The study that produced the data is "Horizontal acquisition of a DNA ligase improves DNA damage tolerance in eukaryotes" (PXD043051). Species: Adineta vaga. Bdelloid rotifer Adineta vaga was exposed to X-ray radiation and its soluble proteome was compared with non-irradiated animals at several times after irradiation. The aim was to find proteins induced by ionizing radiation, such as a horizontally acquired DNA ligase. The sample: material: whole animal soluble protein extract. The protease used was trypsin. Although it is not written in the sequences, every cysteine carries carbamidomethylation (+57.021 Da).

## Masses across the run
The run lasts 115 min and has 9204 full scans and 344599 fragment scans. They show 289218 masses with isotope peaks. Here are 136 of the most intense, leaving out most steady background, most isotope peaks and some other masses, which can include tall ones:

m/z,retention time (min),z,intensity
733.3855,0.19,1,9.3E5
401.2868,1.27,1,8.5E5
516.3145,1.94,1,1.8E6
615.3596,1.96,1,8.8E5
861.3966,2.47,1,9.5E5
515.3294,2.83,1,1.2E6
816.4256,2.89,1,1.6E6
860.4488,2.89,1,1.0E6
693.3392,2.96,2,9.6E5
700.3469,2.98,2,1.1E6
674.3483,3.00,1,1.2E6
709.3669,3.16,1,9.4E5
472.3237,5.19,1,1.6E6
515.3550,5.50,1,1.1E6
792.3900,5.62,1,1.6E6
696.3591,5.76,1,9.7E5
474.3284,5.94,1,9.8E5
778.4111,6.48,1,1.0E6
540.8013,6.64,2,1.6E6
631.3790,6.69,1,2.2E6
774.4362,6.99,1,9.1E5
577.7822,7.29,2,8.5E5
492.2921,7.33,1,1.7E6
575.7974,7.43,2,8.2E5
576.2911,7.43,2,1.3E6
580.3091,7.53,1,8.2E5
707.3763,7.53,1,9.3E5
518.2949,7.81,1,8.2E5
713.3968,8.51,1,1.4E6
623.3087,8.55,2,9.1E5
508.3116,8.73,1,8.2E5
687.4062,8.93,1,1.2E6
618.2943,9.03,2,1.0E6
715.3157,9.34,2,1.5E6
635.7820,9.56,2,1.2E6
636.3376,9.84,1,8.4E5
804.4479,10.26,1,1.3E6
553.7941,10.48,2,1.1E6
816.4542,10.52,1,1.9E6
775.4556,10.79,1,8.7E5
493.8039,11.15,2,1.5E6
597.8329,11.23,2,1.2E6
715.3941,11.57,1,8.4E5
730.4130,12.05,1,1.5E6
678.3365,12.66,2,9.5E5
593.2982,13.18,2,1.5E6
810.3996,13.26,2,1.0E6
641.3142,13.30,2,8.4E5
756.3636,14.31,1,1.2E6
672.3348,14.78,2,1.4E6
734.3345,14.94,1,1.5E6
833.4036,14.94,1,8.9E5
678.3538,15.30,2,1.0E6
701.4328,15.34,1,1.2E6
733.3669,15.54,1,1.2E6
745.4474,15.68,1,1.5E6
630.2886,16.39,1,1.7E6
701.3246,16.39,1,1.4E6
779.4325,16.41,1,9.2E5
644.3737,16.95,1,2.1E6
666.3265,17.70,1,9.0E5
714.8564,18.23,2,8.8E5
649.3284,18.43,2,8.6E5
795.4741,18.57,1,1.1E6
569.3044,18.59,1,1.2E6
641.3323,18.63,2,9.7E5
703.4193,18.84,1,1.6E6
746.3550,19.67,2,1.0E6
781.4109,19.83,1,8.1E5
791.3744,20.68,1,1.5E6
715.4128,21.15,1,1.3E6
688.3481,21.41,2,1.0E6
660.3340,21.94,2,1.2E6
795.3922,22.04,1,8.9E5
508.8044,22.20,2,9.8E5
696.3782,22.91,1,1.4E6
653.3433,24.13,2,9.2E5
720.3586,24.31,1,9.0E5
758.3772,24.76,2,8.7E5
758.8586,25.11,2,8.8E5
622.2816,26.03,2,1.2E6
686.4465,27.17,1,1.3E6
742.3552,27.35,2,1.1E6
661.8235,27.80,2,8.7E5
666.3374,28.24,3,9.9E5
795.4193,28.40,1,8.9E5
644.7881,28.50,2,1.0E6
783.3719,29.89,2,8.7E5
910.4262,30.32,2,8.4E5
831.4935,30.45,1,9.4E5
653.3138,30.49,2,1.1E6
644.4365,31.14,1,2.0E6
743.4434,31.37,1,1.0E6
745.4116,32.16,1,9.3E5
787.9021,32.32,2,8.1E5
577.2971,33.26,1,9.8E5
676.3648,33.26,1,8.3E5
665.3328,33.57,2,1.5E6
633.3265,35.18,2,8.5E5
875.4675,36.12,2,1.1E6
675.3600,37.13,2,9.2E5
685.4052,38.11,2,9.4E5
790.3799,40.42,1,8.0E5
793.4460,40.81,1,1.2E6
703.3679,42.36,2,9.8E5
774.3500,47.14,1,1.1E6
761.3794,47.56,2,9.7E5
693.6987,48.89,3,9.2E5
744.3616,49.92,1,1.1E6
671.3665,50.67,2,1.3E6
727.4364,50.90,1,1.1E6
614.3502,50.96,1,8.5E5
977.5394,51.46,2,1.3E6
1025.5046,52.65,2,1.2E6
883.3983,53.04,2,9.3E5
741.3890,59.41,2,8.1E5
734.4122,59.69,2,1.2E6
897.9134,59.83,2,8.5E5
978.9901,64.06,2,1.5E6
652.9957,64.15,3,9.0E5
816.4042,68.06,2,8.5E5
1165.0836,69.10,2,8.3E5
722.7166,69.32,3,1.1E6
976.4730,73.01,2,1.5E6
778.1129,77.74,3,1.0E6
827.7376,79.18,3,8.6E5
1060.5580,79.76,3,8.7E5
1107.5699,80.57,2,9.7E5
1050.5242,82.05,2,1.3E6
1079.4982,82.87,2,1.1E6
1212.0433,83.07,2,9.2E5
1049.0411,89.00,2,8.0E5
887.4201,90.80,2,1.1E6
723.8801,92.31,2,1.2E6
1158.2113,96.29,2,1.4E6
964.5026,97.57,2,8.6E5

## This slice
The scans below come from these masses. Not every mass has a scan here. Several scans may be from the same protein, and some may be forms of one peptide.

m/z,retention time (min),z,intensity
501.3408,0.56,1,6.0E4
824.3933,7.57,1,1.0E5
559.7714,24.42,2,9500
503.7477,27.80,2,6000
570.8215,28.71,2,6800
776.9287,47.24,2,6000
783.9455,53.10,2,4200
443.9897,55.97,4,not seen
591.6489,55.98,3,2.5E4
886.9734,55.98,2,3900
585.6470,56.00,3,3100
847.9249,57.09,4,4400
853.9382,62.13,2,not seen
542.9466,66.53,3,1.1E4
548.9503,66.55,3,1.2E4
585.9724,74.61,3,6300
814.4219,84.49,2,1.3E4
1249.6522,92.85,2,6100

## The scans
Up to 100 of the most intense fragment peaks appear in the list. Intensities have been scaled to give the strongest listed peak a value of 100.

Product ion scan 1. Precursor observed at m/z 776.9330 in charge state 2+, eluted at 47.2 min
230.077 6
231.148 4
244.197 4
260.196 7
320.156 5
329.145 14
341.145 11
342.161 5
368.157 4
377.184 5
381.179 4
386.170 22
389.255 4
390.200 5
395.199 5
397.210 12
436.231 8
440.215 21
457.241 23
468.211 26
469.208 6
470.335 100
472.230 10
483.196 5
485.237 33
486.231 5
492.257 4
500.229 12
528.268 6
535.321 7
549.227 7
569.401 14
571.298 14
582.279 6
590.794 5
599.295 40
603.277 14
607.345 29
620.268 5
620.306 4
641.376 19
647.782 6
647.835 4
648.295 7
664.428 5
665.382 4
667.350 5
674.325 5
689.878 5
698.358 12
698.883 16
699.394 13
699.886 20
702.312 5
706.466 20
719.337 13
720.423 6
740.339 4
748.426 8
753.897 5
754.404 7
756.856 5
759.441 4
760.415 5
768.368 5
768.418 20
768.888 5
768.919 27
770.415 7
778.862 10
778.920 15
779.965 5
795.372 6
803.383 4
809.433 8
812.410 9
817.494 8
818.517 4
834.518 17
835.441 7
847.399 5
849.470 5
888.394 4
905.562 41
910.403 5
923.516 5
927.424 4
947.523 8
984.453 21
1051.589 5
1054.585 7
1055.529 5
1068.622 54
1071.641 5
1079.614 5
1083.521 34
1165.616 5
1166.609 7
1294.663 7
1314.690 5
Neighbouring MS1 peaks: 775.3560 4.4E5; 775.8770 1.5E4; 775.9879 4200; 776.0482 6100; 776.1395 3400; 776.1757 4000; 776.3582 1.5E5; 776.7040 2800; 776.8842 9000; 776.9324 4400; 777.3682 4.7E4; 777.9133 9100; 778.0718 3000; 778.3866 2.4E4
Rank 1: GVDNVYAQHVPLIK, probability 99%
Annotated peaks: 230.08 -> DN internal, 260.20 -> y2, 329.15 -> VDN internal, 368.16 -> b4-H2O, 377.18 -> NVY internal, 386.17 -> b4, 436.23 -> AQHV internal, 457.24 -> a5, 468.21 -> b5-NH3, 470.34 -> y4, 485.24 -> b5, 500.23 -> YAQH internal, 569.40 -> y5, 582.28 -> b11-NH3++, 590.79 -> b11++, 620.31 -> a6, 641.38 -> y11++, 648.30 -> b6, 689.88 -> y12-H2O++, 698.88 -> y12++, 702.31 -> b7-NH3, 706.47 -> y6, 719.34 -> b7, 748.43 -> y13++, 768.42 -> p-NH3++, 768.92 -> p-NH3++ isotope, 817.49 -> y7-NH3, 834.52 -> y7, 847.40 -> b8, 905.56 -> y8, 984.45 -> b9, 1051.59 -> y9-NH3, 1055.53 -> a10, 1068.62 -> y9, 1083.52 -> b10

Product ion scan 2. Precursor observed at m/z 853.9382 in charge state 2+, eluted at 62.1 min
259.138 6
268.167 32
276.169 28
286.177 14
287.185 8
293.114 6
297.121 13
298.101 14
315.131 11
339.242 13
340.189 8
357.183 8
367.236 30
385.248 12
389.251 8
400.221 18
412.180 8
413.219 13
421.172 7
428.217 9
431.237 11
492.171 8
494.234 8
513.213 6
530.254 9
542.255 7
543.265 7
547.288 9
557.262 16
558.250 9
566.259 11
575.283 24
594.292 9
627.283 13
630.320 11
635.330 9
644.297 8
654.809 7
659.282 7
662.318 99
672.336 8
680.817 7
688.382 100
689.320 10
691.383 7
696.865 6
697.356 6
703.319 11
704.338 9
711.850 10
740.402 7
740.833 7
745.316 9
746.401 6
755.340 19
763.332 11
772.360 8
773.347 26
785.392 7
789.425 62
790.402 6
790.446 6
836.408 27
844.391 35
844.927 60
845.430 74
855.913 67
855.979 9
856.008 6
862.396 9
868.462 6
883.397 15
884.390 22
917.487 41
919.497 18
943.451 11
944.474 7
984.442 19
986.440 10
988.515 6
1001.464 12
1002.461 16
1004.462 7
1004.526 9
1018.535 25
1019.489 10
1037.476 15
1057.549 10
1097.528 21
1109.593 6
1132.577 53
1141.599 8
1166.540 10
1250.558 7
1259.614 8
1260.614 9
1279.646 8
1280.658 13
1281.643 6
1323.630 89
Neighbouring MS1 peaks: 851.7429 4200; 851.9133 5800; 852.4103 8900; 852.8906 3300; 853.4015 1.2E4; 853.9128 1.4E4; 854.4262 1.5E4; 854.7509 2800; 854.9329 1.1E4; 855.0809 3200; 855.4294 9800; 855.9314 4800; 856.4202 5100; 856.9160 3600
Rank 1: QADLFNTQTPMAITR, probability 99%
Annotated peaks: 259.14 -> y2-NH3, 268.17 -> AIT-H2O internal, 276.17 -> y2, 286.18 -> AIT internal, 297.12 -> b3-H2O, 298.10 -> b3-NH3, 315.13 -> b3, 389.25 -> y3, 400.22 -> a4, 413.22 -> PMAI internal, 428.22 -> b4, 547.29 -> a5, 558.25 -> b5-NH3, 575.28 -> b5, 688.38 -> y6, 689.32 -> b6, 696.87 -> y12++, 772.36 -> b7-H2O, 773.35 -> b7-NH3, 789.43 -> y7, 844.93 -> p-H2O++, 845.43 -> p-H2O++ isotope, 917.49 -> y8, 1001.46 -> b9-H2O, 1002.46 -> b9-NH3, 1018.54 -> y9, 1019.49 -> b9, 1132.58 -> y10, 1279.65 -> y11

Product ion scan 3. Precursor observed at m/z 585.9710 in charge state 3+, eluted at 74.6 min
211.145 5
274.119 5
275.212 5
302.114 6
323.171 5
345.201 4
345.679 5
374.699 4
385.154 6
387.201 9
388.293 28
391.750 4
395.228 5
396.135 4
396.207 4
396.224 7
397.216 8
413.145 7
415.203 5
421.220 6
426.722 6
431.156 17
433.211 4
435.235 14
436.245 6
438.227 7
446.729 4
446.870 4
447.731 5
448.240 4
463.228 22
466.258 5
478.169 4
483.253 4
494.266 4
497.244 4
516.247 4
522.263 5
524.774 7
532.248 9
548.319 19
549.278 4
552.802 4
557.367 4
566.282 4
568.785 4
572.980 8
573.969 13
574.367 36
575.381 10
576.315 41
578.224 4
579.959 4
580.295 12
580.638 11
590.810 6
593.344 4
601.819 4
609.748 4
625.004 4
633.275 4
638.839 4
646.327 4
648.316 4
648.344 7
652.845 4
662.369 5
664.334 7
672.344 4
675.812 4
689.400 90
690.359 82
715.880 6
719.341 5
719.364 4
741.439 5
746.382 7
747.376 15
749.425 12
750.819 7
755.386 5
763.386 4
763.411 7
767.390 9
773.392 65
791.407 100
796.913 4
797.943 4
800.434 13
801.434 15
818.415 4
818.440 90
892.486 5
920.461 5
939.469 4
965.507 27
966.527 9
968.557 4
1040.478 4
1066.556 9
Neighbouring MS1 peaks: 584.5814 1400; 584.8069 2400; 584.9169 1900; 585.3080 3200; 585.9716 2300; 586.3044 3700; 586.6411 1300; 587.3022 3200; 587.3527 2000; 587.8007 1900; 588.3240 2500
Rank 1: (pyro)-QLTHLNTFEDWLKK, probability 99%
Annotated peaks: 274.12 -> DW-CO internal, 275.21 -> y2, 302.11 -> DW internal, 345.20 -> y5++, 345.68 -> b6++, 387.20 -> b7-H2O++, 388.29 -> y3, 396.21 -> b7++, 413.15 -> EDW-H2O internal, 431.16 -> EDW internal, 435.24 -> a4, 463.23 -> b4, 483.25 -> y7++, 524.77 -> y8-H2O++, 548.32 -> a5, 574.37 -> y4, 576.32 -> b5, 578.22 -> FEDW internal, 579.96 -> p-H2O+++, 580.30 -> p-NH3+++, 590.81 -> y9++, 638.84 -> y10-NH3++, 672.34 -> b6-H2O, 675.81 -> b11-H2O++, 689.40 -> y5, 690.36 -> b6, 715.88 -> y11++, 763.41 -> a7, 773.39 -> b7-H2O, 791.41 -> b7, 800.43 -> y6-H2O, 818.44 -> y6, 920.46 -> b8-H2O, 965.51 -> y7, 1066.56 -> y8

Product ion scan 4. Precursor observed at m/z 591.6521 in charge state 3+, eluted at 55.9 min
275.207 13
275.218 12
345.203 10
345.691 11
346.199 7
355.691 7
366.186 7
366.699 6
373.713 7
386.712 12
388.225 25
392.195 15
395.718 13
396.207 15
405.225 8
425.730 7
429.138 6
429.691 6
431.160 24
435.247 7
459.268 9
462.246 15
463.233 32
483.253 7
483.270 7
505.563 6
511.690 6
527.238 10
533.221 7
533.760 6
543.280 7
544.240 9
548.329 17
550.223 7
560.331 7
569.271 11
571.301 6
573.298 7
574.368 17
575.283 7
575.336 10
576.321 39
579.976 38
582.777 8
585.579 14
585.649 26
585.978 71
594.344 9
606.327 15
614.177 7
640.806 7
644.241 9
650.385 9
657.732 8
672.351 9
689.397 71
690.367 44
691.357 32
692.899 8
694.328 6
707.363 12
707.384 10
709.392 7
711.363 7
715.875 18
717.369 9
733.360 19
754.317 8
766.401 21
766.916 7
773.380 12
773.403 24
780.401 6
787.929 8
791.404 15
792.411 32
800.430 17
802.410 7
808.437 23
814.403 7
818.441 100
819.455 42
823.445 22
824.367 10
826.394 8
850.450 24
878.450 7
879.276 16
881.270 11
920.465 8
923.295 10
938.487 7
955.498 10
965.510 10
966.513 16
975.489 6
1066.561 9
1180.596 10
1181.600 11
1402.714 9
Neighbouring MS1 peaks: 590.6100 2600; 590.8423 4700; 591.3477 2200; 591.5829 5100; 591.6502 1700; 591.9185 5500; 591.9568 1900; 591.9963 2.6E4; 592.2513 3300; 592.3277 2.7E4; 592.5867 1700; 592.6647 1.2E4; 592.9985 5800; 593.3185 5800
Against scan 3, this peptide measures about 17.04 Da heavier. The peaks in common include scan 3's y4, y5, y5++, y6, y7, y7++, y8 and y11++. Moved by the same mass: scan 3's b7 to 808.44.
Rank 1: QLTHLNTFEDWLKK, probability 99%
Annotated peaks: 275.21 -> y2, 345.20 -> y5++, 395.72 -> b7-H2O++, 396.21 -> b7-NH3++, 431.16 -> EDW internal, 462.25 -> b4-H2O, 463.23 -> b4-NH3, 483.25 -> y7++, 544.24 -> EDWL internal, 574.37 -> y4, 575.34 -> b5-H2O, 576.32 -> b5-NH3, 585.65 -> p-H2O+++, 585.98 -> p-NH3+++, 689.40 -> y5, 707.36 -> y11-NH3++, 707.38 -> b6, 715.88 -> y11++, 766.40 -> y12++, 791.40 -> b7-NH3, 800.43 -> y6-H2O, 808.44 -> b7, 818.44 -> y6, 955.50 -> b8, 965.51 -> y7, 1066.56 -> y8, 1180.60 -> y9, 1181.60 -> y9 isotope

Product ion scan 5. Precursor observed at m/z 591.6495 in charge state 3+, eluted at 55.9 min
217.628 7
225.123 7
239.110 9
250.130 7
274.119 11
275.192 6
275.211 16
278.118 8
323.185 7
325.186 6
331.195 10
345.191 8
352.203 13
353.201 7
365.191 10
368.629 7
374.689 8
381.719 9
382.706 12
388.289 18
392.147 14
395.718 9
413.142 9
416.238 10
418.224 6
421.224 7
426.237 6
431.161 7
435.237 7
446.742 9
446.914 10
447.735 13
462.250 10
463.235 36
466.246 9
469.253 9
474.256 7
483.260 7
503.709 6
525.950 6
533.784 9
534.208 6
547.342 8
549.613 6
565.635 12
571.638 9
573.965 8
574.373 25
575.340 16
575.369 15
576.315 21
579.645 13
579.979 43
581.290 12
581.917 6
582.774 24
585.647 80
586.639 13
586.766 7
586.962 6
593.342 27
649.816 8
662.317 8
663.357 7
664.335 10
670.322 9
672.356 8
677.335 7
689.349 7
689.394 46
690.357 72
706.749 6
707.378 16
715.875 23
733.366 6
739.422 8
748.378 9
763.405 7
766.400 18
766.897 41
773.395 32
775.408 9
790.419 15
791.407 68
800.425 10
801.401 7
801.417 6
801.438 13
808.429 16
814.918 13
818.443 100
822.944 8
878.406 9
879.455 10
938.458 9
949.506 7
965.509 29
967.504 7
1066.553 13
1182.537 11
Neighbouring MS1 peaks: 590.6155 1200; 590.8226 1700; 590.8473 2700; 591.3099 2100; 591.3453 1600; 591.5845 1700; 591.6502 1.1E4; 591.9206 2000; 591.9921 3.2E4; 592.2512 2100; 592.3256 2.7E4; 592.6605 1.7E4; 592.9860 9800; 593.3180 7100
The same precursor as scan 4 and at about the same time. Recurring here: scan 4's y4, y5, y6, y7, y7++, y8, y11++ and y12++.
Rank 1: QLTHLNTFEDWLKK, probability 99%
Annotated peaks: 225.12 -> b2-NH3, 275.21 -> y2, 325.19 -> b3-H2O, 345.19 -> b6-H2O++, 365.19 -> HLN internal, 388.29 -> y3, 392.15 -> FED internal, 395.72 -> b7-H2O++, 462.25 -> b4-H2O, 463.24 -> b4-NH3, 469.25 -> b8-H2O++, 474.26 -> y7-H2O++, 483.26 -> y7++, 533.78 -> y8++, 574.37 -> y4, 575.34 -> b5-H2O, 576.32 -> b5-NH3, 585.65 -> p-H2O+++, 593.34 -> b5, 689.39 -> y5, 690.36 -> b6-NH3, 707.38 -> b6, 715.88 -> y11++, 766.40 -> y12++, 790.42 -> b7-H2O, 791.41 -> b7-NH3, 800.43 -> y6-H2O, 801.42 -> y6-NH3, 808.43 -> b7, 818.44 -> y6, 822.94 -> y13++, 965.51 -> y7, 1066.55 -> y8, 1182.54 -> b10-NH3

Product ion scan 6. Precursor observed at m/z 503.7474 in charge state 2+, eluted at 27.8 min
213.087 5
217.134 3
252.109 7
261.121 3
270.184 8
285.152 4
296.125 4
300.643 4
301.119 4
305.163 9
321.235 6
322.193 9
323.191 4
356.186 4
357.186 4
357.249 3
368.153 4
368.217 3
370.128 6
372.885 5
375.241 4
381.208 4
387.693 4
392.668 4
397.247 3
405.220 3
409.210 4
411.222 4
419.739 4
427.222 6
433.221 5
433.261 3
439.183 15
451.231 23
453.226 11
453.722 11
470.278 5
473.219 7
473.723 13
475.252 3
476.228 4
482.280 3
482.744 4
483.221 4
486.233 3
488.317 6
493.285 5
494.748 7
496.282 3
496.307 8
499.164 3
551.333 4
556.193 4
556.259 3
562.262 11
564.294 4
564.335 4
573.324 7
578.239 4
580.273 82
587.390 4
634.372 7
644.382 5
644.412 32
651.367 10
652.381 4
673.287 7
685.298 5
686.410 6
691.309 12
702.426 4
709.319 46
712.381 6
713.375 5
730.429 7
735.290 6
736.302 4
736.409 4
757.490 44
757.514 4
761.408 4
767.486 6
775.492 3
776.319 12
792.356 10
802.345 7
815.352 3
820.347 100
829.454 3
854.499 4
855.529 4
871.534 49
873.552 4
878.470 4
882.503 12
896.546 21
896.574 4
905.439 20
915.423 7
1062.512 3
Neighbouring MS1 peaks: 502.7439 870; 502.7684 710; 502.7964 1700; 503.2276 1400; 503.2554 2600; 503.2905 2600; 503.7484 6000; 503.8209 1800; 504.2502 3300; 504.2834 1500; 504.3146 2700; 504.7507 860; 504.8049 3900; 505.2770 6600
Rank 1: TLT(-h2o)EEEFR, probability 75%; alternatively T(-h2o)LTEEEFR, probability 5%
Localization is not certain.
Annotated peaks (first sequence): 270.18 -> a3, 305.16 -> y2-NH3, 322.19 -> y2, 409.21 -> b4-H2O, 427.22 -> b4, 433.22 -> y3-H2O, 451.23 -> y3, 453.23 -> y7++, 494.75 -> p-H2O++, 556.26 -> b5, 562.26 -> y4-H2O, 580.27 -> y4, 685.30 -> b6, 691.31 -> y5-H2O, 709.32 -> y5, 792.36 -> y6, 905.44 -> y7

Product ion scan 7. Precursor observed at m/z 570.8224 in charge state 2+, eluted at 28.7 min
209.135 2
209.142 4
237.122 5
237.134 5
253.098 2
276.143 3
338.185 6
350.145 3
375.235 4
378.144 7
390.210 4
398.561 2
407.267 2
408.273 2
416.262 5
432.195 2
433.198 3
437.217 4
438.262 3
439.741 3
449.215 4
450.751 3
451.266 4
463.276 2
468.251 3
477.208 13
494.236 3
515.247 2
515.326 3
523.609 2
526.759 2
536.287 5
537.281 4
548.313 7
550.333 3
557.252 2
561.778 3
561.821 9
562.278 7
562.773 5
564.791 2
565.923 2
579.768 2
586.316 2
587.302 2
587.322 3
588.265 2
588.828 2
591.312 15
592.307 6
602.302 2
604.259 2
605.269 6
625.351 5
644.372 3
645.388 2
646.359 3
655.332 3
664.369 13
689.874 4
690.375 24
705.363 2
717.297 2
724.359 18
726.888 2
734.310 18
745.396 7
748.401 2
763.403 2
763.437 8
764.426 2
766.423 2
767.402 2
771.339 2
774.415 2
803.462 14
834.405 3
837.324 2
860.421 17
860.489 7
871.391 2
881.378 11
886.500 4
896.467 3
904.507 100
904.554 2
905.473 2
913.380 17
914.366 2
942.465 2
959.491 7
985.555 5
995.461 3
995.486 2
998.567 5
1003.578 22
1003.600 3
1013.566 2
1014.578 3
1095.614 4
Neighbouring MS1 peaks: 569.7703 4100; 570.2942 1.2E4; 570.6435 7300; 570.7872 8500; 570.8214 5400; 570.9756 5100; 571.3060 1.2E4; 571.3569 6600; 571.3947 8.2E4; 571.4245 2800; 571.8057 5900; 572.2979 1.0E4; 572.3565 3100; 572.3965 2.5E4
Rank 1: HVTIVSELSR, probability 99%
Annotated peaks: 209.14 -> a2, 237.13 -> b2, 338.19 -> b3, 375.24 -> y3, 451.27 -> b4, 550.33 -> b5, 561.82 -> p-H2O++, 591.31 -> y5, 690.38 -> y6, 748.40 -> b7-H2O, 803.46 -> y7, 886.50 -> y8-H2O, 904.51 -> y8, 985.56 -> y9-H2O, 1003.58 -> y9

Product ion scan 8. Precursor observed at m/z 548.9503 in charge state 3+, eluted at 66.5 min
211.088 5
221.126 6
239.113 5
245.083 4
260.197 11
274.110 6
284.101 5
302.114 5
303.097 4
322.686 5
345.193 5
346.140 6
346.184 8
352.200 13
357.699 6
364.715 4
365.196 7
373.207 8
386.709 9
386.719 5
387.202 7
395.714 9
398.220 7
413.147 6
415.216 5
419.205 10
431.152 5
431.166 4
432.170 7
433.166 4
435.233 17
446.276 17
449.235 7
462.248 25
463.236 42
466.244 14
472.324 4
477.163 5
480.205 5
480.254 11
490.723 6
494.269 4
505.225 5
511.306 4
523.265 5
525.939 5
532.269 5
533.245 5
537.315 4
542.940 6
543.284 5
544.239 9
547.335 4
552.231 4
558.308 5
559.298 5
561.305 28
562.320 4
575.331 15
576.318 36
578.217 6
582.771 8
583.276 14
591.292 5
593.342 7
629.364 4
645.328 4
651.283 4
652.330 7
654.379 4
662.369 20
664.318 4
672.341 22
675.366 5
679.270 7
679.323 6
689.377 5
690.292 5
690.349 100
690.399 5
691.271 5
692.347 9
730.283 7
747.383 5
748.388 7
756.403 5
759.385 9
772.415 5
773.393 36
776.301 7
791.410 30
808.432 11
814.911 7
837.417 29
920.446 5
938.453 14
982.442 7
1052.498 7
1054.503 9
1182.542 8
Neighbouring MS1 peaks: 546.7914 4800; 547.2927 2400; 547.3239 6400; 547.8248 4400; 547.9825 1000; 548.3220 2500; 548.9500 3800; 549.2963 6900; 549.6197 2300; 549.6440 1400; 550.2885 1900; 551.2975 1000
Against scan 5, the neutral mass is about 128.10 Da lighter. Shared peaks include that scan's b5 and b7. Shifted by that mass: scan 5's y3 to 260.20 (y2 here), y4 to 446.28 (y3 here), y5 to 561.31 (y4 here), y6 to 690.35 (y5 here), y7 to 837.42 (y6 here).
Rank 1: QLTHLNTFEDWLK, probability 99%
Annotated peaks: 239.11 -> TH internal, 260.20 -> y2, 302.11 -> DW internal, 345.19 -> b6-H2O++, 352.20 -> LTH internal, 395.71 -> b7-H2O++, 419.21 -> y6++, 446.28 -> y3, 462.25 -> b4-H2O, 463.24 -> b4-NH3, 466.24 -> THLN internal, 480.25 -> b4, 542.94 -> p-H2O+++, 543.28 -> p-NH3+++, 544.24 -> EDWL internal, 561.31 -> y4, 575.33 -> b5-H2O, 576.32 -> b5-NH3, 591.29 -> b10-H2O++, 593.34 -> b5, 672.34 -> y5-H2O, 689.38 -> b6-H2O, 690.35 -> y5, 791.41 -> b7-NH3, 808.43 -> b7, 837.42 -> y6, 920.45 -> y7-H2O, 938.45 -> y7, 1052.50 -> y8, 1182.54 -> b10-NH3

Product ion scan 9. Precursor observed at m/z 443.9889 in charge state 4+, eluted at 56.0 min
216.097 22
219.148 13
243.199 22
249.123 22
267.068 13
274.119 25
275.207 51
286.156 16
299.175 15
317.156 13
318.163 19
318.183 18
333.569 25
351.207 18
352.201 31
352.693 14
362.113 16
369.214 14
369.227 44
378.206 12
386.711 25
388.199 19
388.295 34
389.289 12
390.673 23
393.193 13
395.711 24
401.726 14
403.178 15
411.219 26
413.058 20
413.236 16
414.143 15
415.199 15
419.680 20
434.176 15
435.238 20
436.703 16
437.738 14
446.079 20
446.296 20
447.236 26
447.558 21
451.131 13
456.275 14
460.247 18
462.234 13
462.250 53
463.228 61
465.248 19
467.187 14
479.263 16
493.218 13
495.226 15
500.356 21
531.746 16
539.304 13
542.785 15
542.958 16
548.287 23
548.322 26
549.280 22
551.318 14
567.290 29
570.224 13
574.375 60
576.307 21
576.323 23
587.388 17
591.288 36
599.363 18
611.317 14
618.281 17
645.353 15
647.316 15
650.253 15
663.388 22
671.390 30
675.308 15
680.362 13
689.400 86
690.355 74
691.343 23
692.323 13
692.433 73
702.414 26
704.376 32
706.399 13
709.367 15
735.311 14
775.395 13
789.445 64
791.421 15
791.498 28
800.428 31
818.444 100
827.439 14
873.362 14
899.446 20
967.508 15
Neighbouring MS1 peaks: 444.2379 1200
Same neutral mass as scan 5, in a different charge state and at about the same time. Shared peaks include that scan's y2, y3, y4, y5 and y6.
Rank 1: QLTHLNTFEDWLKK, probability 90%
Annotated peaks: 275.21 -> y2, 352.20 -> LTH internal, 388.30 -> y3, 395.71 -> b7-H2O++, 415.20 -> DWL internal, 462.25 -> b4-H2O, 463.23 -> b4-NH3, 542.79 -> b9++, 574.38 -> y4, 591.29 -> b10-H2O++, 671.39 -> y5-H2O, 689.40 -> y5, 690.36 -> b6-NH3, 800.43 -> y6-H2O, 818.44 -> y6

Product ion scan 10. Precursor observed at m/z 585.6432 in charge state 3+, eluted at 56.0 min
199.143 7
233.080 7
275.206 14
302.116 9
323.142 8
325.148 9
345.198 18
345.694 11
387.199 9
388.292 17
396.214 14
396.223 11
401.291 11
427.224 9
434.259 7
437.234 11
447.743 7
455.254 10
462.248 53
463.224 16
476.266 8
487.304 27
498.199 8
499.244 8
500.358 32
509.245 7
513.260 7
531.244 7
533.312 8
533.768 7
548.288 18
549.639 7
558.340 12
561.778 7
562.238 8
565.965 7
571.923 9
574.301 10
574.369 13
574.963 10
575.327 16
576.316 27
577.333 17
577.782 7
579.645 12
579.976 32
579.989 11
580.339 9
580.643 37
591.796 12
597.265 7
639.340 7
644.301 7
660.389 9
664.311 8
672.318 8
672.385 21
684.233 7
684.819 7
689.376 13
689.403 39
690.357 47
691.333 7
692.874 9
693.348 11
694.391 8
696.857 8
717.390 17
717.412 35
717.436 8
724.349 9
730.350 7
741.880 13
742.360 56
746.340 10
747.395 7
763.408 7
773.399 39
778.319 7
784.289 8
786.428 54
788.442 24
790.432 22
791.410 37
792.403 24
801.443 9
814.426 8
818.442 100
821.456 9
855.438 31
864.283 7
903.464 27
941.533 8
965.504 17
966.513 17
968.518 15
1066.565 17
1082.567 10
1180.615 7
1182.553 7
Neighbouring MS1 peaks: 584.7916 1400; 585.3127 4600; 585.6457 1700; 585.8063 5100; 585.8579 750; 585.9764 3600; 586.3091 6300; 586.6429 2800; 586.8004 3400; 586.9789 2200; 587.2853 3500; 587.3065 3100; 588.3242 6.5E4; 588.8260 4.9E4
Compared with scan 9, this peptide measures about 18.02 Da lighter. Recurring here: scan 9's y2, y3, y4, y5 and y6. Shifted by that mass, divided by the ion's charge: scan 9's b9++ to 533.77.
Rank 1: QLTHLNT(-h2o)FEDWLKK, probability 75%; alternatively QLT(-h2o)HLNTFEDWLKK, probability 10%
Localization is not certain.
Annotated peaks (first sequence): 275.21 -> y2, 345.20 -> y5++, 387.20 -> b7-NH3++, 388.29 -> y3, 462.25 -> b4-H2O, 463.22 -> b4-NH3, 533.77 -> b9++, 574.37 -> y4, 575.33 -> b5-H2O, 576.32 -> b5-NH3, 579.65 -> p-H2O+++, 579.98 -> p-NH3+++, 672.39 -> y5-NH3, 689.38 -> b6-H2O, 689.40 -> y5, 690.36 -> b6-NH3, 773.40 -> b7-NH3, 790.43 -> b7, 818.44 -> y6, 965.50 -> y7, 966.51 -> y7 isotope

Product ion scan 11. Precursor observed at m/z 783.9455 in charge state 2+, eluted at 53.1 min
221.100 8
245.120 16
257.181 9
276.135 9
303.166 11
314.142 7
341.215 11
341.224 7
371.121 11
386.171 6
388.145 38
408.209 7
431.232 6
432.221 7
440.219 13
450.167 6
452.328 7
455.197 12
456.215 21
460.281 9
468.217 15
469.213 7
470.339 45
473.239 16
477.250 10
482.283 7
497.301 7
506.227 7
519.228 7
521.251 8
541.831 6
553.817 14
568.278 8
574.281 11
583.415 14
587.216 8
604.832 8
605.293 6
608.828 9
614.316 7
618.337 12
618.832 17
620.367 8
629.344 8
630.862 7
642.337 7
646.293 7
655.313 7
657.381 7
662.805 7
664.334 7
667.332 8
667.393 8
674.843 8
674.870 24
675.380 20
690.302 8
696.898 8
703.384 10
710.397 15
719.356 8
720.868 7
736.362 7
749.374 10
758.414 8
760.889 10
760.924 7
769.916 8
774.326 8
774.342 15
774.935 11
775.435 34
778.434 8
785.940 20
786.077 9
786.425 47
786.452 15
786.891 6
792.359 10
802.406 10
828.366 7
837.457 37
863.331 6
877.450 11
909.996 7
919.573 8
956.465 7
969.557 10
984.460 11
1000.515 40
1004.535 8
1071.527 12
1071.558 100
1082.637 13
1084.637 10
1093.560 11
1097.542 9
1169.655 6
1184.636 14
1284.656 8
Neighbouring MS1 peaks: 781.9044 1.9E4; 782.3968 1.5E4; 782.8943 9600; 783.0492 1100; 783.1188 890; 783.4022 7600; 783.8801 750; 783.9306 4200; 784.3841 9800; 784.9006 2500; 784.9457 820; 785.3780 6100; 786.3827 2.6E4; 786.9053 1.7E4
Rank 1: GVDNVYAQHIPLIK, probability 25%
Annotated peaks: 386.17 -> b4, 452.33 -> y4-H2O, 460.28 -> y8++, 468.22 -> b5-NH3, 470.34 -> y4, 541.83 -> y9++, 583.42 -> y5, 696.90 -> y12-H2O++, 774.94 -> p-H2O++, 775.44 -> p-NH3++, 919.57 -> y8, 956.47 -> a9, 984.46 -> b9, 1082.64 -> y9, 1097.54 -> b10

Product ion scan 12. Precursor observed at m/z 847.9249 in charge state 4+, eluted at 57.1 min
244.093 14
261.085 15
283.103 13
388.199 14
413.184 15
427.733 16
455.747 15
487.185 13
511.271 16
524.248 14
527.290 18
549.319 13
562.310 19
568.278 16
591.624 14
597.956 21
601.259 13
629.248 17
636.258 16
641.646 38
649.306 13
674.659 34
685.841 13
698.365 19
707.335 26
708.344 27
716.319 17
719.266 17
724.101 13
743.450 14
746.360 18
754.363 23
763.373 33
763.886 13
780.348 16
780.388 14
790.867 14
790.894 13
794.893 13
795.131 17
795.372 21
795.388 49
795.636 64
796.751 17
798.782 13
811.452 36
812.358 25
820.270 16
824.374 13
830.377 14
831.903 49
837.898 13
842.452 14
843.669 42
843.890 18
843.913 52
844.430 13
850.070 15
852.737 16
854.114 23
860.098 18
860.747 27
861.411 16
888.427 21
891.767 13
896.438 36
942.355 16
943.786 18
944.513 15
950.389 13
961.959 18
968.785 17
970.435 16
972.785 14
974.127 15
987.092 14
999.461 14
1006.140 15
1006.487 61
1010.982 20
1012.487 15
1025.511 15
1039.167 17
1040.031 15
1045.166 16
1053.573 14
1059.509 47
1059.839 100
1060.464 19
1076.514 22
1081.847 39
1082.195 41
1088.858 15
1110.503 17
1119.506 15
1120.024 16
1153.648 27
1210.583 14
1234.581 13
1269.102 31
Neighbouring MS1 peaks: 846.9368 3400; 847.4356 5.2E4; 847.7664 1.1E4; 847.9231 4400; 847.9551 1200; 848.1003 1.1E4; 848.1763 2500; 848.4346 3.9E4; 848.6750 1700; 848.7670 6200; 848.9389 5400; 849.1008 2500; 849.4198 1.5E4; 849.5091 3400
Rank 1: LVGQYHLLEVSETEQHLVCQGDHNEVVQK, probability 55%
Annotated peaks: 527.29 -> b9++, 568.28 -> y10-H2O++, 698.37 -> b6, 746.36 -> y19+++, 754.36 -> y13-H2O++, 763.37 -> y13++, 790.89 -> b14-H2O++, 811.45 -> b7, 831.90 -> y14++, 843.67 -> p-NH3++++, 843.91 -> p-NH3++++ isotope, 891.77 -> b23+++, 972.79 -> b25+++, 1010.98 -> y17++, 1025.51 -> y9, 1053.57 -> b9, 1059.51 -> y27+++, 1059.84 -> y27+++ isotope, 1110.50 -> y19-NH3++

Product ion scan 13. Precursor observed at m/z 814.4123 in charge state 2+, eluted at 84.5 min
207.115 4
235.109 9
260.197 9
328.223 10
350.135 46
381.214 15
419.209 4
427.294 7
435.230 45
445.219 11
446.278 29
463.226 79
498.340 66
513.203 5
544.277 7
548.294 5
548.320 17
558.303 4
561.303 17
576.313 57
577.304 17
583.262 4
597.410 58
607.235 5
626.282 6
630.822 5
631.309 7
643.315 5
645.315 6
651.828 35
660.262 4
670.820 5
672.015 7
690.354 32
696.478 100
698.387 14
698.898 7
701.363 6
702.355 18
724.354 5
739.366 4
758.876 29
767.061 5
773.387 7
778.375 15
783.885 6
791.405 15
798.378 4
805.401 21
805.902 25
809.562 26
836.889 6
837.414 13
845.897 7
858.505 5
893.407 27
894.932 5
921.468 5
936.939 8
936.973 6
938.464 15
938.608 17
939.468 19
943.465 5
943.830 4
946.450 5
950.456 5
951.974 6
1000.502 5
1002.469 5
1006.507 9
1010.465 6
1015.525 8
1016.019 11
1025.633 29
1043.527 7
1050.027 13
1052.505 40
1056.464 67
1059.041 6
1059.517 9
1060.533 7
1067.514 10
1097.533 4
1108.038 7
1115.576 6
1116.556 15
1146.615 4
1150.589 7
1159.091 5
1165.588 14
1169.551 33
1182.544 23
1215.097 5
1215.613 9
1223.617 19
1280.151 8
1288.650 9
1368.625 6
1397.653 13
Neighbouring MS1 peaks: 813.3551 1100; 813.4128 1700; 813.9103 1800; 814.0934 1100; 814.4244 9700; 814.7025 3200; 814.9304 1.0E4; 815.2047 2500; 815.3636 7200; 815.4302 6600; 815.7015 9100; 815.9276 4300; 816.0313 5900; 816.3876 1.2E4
Compared with scan 8, this peptide measures about 17.02 Da lighter. Recurring here: scan 8's y2, y3, y4, y6, y6++ and y8. Shifted by that mass: that scan's b4 to 463.23, b5 to 576.31, b7 to 791.41.
Rank 1: (pyro)-QLTHLNTFEDWLK, probability 99%
Annotated peaks: 207.12 -> b2-H2O, 260.20 -> y2, 419.21 -> y6++, 445.22 -> b4-H2O, 446.28 -> y3, 463.23 -> b4, 544.28 -> y4-NH3, 548.32 -> a5, 558.30 -> b5-H2O, 561.30 -> y4, 576.31 -> b5, 583.26 -> b10-NH3++, 643.32 -> y10-NH3++, 651.83 -> y10++, 690.35 -> b6, 702.36 -> y11++, 773.39 -> b7-H2O, 791.41 -> b7, 805.40 -> p-H2O++, 805.90 -> p-NH3++, 837.41 -> y6, 938.46 -> b8, 1052.51 -> y8, 1067.51 -> b9, 1165.59 -> y9, 1182.54 -> b10, 1368.63 -> b11
Looks chimeric with: TILVPNVHQFPGHIACSSASLSEIVVPIIR/4 at m/z 814.45, with 328.22 -> b3, 427.29 -> b4, 498.34 -> y4, 597.41 -> y5, 696.48 -> y6, 809.56 -> y7, 938.61 -> y8, 1025.63 -> y9

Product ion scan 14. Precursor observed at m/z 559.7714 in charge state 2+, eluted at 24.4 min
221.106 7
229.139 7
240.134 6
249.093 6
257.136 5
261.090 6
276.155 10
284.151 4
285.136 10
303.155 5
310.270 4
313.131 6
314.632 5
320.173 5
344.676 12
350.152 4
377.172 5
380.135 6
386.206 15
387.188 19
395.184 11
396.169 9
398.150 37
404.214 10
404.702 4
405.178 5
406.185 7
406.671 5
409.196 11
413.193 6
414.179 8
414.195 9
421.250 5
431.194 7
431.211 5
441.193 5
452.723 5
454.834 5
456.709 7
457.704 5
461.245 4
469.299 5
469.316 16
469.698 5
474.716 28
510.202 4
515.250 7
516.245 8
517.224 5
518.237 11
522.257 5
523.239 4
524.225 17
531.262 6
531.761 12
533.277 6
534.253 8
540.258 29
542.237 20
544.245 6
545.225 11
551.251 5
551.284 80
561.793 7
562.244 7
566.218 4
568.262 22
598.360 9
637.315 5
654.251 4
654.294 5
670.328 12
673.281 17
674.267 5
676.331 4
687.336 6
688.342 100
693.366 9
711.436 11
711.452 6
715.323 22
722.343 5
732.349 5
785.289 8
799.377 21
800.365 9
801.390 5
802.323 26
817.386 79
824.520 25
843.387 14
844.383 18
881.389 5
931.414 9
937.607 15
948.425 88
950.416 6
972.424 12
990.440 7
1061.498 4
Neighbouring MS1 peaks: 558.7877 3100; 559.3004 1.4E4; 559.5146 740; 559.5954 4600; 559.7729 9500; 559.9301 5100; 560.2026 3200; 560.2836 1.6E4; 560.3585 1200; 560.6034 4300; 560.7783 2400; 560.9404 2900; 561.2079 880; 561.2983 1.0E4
Rank 1: GLMEHFQEK, probability 99%
Annotated peaks: 261.09 -> ME internal, 276.16 -> y2, 285.14 -> HF internal, 344.68 -> y5++, 386.21 -> y3-H2O, 387.19 -> y3-NH3, 396.17 -> EHF-H2O internal, 398.15 -> MEH internal, 404.21 -> y3, 405.18 -> FQE internal, 409.20 -> y6++, 413.19 -> HFQ internal, 414.18 -> EHF internal, 431.19 -> b4, 474.72 -> y7++, 522.26 -> y8-H2O++, 531.26 -> y8++, 533.28 -> y4-H2O, 534.25 -> y4-NH3, 540.26 -> a5, 542.24 -> EHFQ internal, 551.25 -> p-NH3++, 551.28 -> y4, 568.26 -> b5, 670.33 -> y5-H2O, 688.34 -> y5, 715.32 -> b6, 799.38 -> y6-H2O, 800.37 -> y6-NH3, 817.39 -> y6, 843.39 -> b7, 948.43 -> y7, 972.42 -> b8, 1061.50 -> y8

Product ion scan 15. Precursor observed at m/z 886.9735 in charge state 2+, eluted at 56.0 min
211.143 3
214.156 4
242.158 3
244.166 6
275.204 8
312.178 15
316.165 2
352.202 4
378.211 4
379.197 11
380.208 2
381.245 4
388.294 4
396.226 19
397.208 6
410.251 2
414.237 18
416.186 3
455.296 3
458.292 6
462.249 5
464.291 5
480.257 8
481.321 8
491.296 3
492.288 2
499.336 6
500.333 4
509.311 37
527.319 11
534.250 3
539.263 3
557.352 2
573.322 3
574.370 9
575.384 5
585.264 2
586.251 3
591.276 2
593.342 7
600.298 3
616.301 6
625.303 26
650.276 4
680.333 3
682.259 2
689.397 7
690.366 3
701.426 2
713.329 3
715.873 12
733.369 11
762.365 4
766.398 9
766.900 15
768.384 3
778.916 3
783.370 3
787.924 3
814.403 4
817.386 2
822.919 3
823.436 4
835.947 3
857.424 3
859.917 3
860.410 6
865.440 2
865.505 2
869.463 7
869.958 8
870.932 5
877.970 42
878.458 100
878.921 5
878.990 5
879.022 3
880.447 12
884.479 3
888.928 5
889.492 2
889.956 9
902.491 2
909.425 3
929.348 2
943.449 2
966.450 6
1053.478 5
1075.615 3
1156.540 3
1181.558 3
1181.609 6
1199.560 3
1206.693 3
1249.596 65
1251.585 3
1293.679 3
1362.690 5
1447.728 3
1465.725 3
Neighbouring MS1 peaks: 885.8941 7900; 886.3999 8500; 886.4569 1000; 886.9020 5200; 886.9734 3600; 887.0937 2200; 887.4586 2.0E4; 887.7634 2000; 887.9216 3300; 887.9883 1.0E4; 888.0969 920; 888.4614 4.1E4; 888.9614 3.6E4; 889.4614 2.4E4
The same neutral mass as scan 4, at another charge and at about the same time. Shared peaks include scan 4's y2, y4, y5, y11++ and y12++.
Rank 1: QLTHLNTFEDWLKK, probability 99%
Annotated peaks: 214.16 -> a2, 275.20 -> y2, 388.29 -> y3, 462.25 -> b4-H2O, 480.26 -> b4, 557.35 -> y4-NH3, 574.37 -> y4, 591.28 -> b10-H2O++, 593.34 -> b5, 600.30 -> b10++, 689.40 -> y5, 690.37 -> b6-NH3, 715.87 -> y11++, 766.40 -> y12++, 766.90 -> y12++ isotope, 877.97 -> p-H2O++, 878.46 -> p-NH3++, 1181.56 -> b10-H2O, 1199.56 -> b10, 1293.68 -> y10

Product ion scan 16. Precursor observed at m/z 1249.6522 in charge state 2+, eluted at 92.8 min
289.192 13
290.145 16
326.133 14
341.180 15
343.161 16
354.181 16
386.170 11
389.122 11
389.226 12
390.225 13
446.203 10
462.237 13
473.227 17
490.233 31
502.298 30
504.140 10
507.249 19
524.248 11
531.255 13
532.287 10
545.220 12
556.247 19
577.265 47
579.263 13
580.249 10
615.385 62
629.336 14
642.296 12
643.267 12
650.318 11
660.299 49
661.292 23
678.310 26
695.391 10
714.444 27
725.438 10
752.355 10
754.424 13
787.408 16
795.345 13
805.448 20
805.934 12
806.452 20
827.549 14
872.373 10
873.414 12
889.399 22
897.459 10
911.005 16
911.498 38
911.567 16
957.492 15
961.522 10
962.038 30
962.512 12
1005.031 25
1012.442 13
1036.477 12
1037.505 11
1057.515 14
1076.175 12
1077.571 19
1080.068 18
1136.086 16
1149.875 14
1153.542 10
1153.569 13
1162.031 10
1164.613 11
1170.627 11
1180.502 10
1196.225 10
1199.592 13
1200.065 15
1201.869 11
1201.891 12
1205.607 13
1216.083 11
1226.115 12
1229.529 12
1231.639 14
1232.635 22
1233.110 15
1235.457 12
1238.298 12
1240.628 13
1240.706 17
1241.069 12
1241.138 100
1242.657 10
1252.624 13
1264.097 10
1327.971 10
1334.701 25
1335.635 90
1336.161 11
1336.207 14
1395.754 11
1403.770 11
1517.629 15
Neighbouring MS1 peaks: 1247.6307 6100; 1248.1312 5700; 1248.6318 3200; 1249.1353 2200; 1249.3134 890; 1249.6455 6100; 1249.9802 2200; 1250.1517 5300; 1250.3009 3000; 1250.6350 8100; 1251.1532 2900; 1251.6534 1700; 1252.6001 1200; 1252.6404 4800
Rank 1: QVDFSTPNPNDINQTIVLIVDR, probability 99%
Annotated peaks: 290.15 -> y2, 326.13 -> b3-NH3, 343.16 -> b3, 462.24 -> a4, 490.23 -> b4, 502.30 -> y4, 577.27 -> b5, 615.39 -> y5, 650.32 -> a6, 660.30 -> b6-H2O, 661.29 -> b6-NH3, 678.31 -> b6, 714.44 -> y6, 805.45 -> y14++, 827.55 -> y7, 872.37 -> b8-NH3, 889.40 -> b8, 911.01 -> y16++, 911.57 -> y8-NH3, 961.52 -> y17++, 1005.03 -> y18++, 1136.09 -> y20++, 1240.63 -> p-H2O++, 1241.14 -> p-NH3++

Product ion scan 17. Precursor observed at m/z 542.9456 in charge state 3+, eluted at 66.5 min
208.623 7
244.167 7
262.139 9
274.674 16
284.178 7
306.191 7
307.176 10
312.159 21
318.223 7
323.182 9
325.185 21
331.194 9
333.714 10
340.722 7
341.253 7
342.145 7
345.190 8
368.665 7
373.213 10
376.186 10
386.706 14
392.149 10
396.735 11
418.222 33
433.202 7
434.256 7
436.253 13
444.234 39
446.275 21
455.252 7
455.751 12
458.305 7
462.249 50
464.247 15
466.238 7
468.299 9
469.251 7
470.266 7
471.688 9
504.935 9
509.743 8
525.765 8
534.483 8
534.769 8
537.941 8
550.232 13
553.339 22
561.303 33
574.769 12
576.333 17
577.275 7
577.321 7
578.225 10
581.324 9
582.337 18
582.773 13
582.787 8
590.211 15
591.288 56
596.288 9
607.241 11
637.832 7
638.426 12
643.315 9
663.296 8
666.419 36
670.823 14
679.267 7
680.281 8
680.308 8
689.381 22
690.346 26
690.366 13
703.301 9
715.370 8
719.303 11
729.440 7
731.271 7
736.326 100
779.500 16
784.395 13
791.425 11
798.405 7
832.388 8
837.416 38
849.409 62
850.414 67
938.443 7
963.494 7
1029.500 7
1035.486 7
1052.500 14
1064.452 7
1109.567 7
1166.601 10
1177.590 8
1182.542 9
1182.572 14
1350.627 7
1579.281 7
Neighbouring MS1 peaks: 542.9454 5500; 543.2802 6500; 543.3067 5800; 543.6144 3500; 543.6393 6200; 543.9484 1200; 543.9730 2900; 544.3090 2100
Against scan 8, the neutral mass is about 18.01 Da lighter. Recurring here: scan 8's y3, y4, y5, y6, y7 and y8. Shifted by that mass: that scan's b4 to 462.25.
Rank 1: QLT(-h2o)HLNTFEDWLK, probability 85%
Annotated peaks: 307.18 -> b3-H2O, 325.19 -> b3, 345.19 -> b6++, 386.71 -> b7-H2O++, 444.23 -> b4-H2O, 446.28 -> y3, 462.25 -> b4, 466.24 -> HLNT internal, 469.25 -> b8++, 561.30 -> y4, 578.23 -> FEDW internal, 582.77 -> b10-NH3++, 591.29 -> b10++, 643.32 -> y10-NH3++, 689.38 -> b6, 690.35 -> y5, 837.42 -> y6, 938.44 -> y7, 1035.49 -> y8-NH3, 1052.50 -> y8, 1350.63 -> b11-NH3

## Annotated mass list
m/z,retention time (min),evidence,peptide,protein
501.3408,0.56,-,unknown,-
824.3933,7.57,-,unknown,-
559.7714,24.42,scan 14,GLMEHFQEK,Vacuolar protein sorting-associated protein 45 (A0A814XGH8)
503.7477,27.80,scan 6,TLT(-h2o)EEEFR (uncertain),"NmrA-like family domain-containing protein 1 (A0A815C0F8), if the peptide is right"
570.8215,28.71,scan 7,HVTIVSELSR,Vacuolar protein sorting-associated protein 45 (A0A814XGH8)
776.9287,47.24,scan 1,GVDNVYAQHVPLIK,Vacuolar protein sorting-associated protein 45 (A0A814XGH8)
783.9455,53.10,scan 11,GVDNVYAQHIPLIK (only a guess),"a variant or close relative of Vacuolar protein sorting-associated protein 45 (A0A814XGH8), if the peptide is right"
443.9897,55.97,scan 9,QLTHLNTFEDWLKK,NmrA-like family domain-containing protein 1 (A0A815C0F8)
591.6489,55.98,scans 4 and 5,QLTHLNTFEDWLKK,NmrA-like family domain-containing protein 1 (A0A815C0F8)
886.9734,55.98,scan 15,QLTHLNTFEDWLKK,NmrA-like family domain-containing protein 1 (A0A815C0F8)
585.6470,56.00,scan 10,QLTHLNT(-h2o)FEDWLKK (site uncertain),NmrA-like family domain-containing protein 1 (A0A815C0F8)
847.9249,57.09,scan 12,LVGQYHLLEVSETEQHLVCQGDHNEVVQK (uncertain),"Vacuolar protein sorting-associated protein 45 (A0A814XGH8), if the peptide is right"
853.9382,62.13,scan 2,QADLFNTQTPMAITR,Vacuolar protein sorting-associated protein 45 (A0A814XGH8)
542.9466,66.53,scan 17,QLT(-h2o)HLNTFEDWLK,NmrA-like family domain-containing protein 1 (A0A815C0F8)
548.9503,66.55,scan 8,QLTHLNTFEDWLK,NmrA-like family domain-containing protein 1 (A0A815C0F8)
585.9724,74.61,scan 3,(pyro)-QLTHLNTFEDWLKK,NmrA-like family domain-containing protein 1 (A0A815C0F8)
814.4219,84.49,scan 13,(pyro)-QLTHLNTFEDWLK,NmrA-like family domain-containing protein 1 (A0A815C0F8)
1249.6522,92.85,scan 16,QVDFSTPNPNDINQTIVLIVDR,Vacuolar protein sorting-associated protein 45 (A0A814XGH8)

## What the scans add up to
- Scans 1, 2, 7, 14 and 16: 5 peptides of Vacuolar protein sorting-associated protein 45 (EDS130_LOCUS7025, A0A814XGH8, Adineta ricciae). These scans cover residues 203-224, 295-303, 336-345, 442-456 and 464-477 of its 583 residues. Scans 11 and 12 may belong here too.
- Scans 3, 4, 5, 8, 9, 10, 13, 15 and 17: 2 peptides of NmrA-like family domain-containing protein 1 (EDS130_LOCUS29353, A0A815C0F8, Adineta ricciae). These scans cover residues 287-300 of its 306 residues. Scan 6 may belong here too.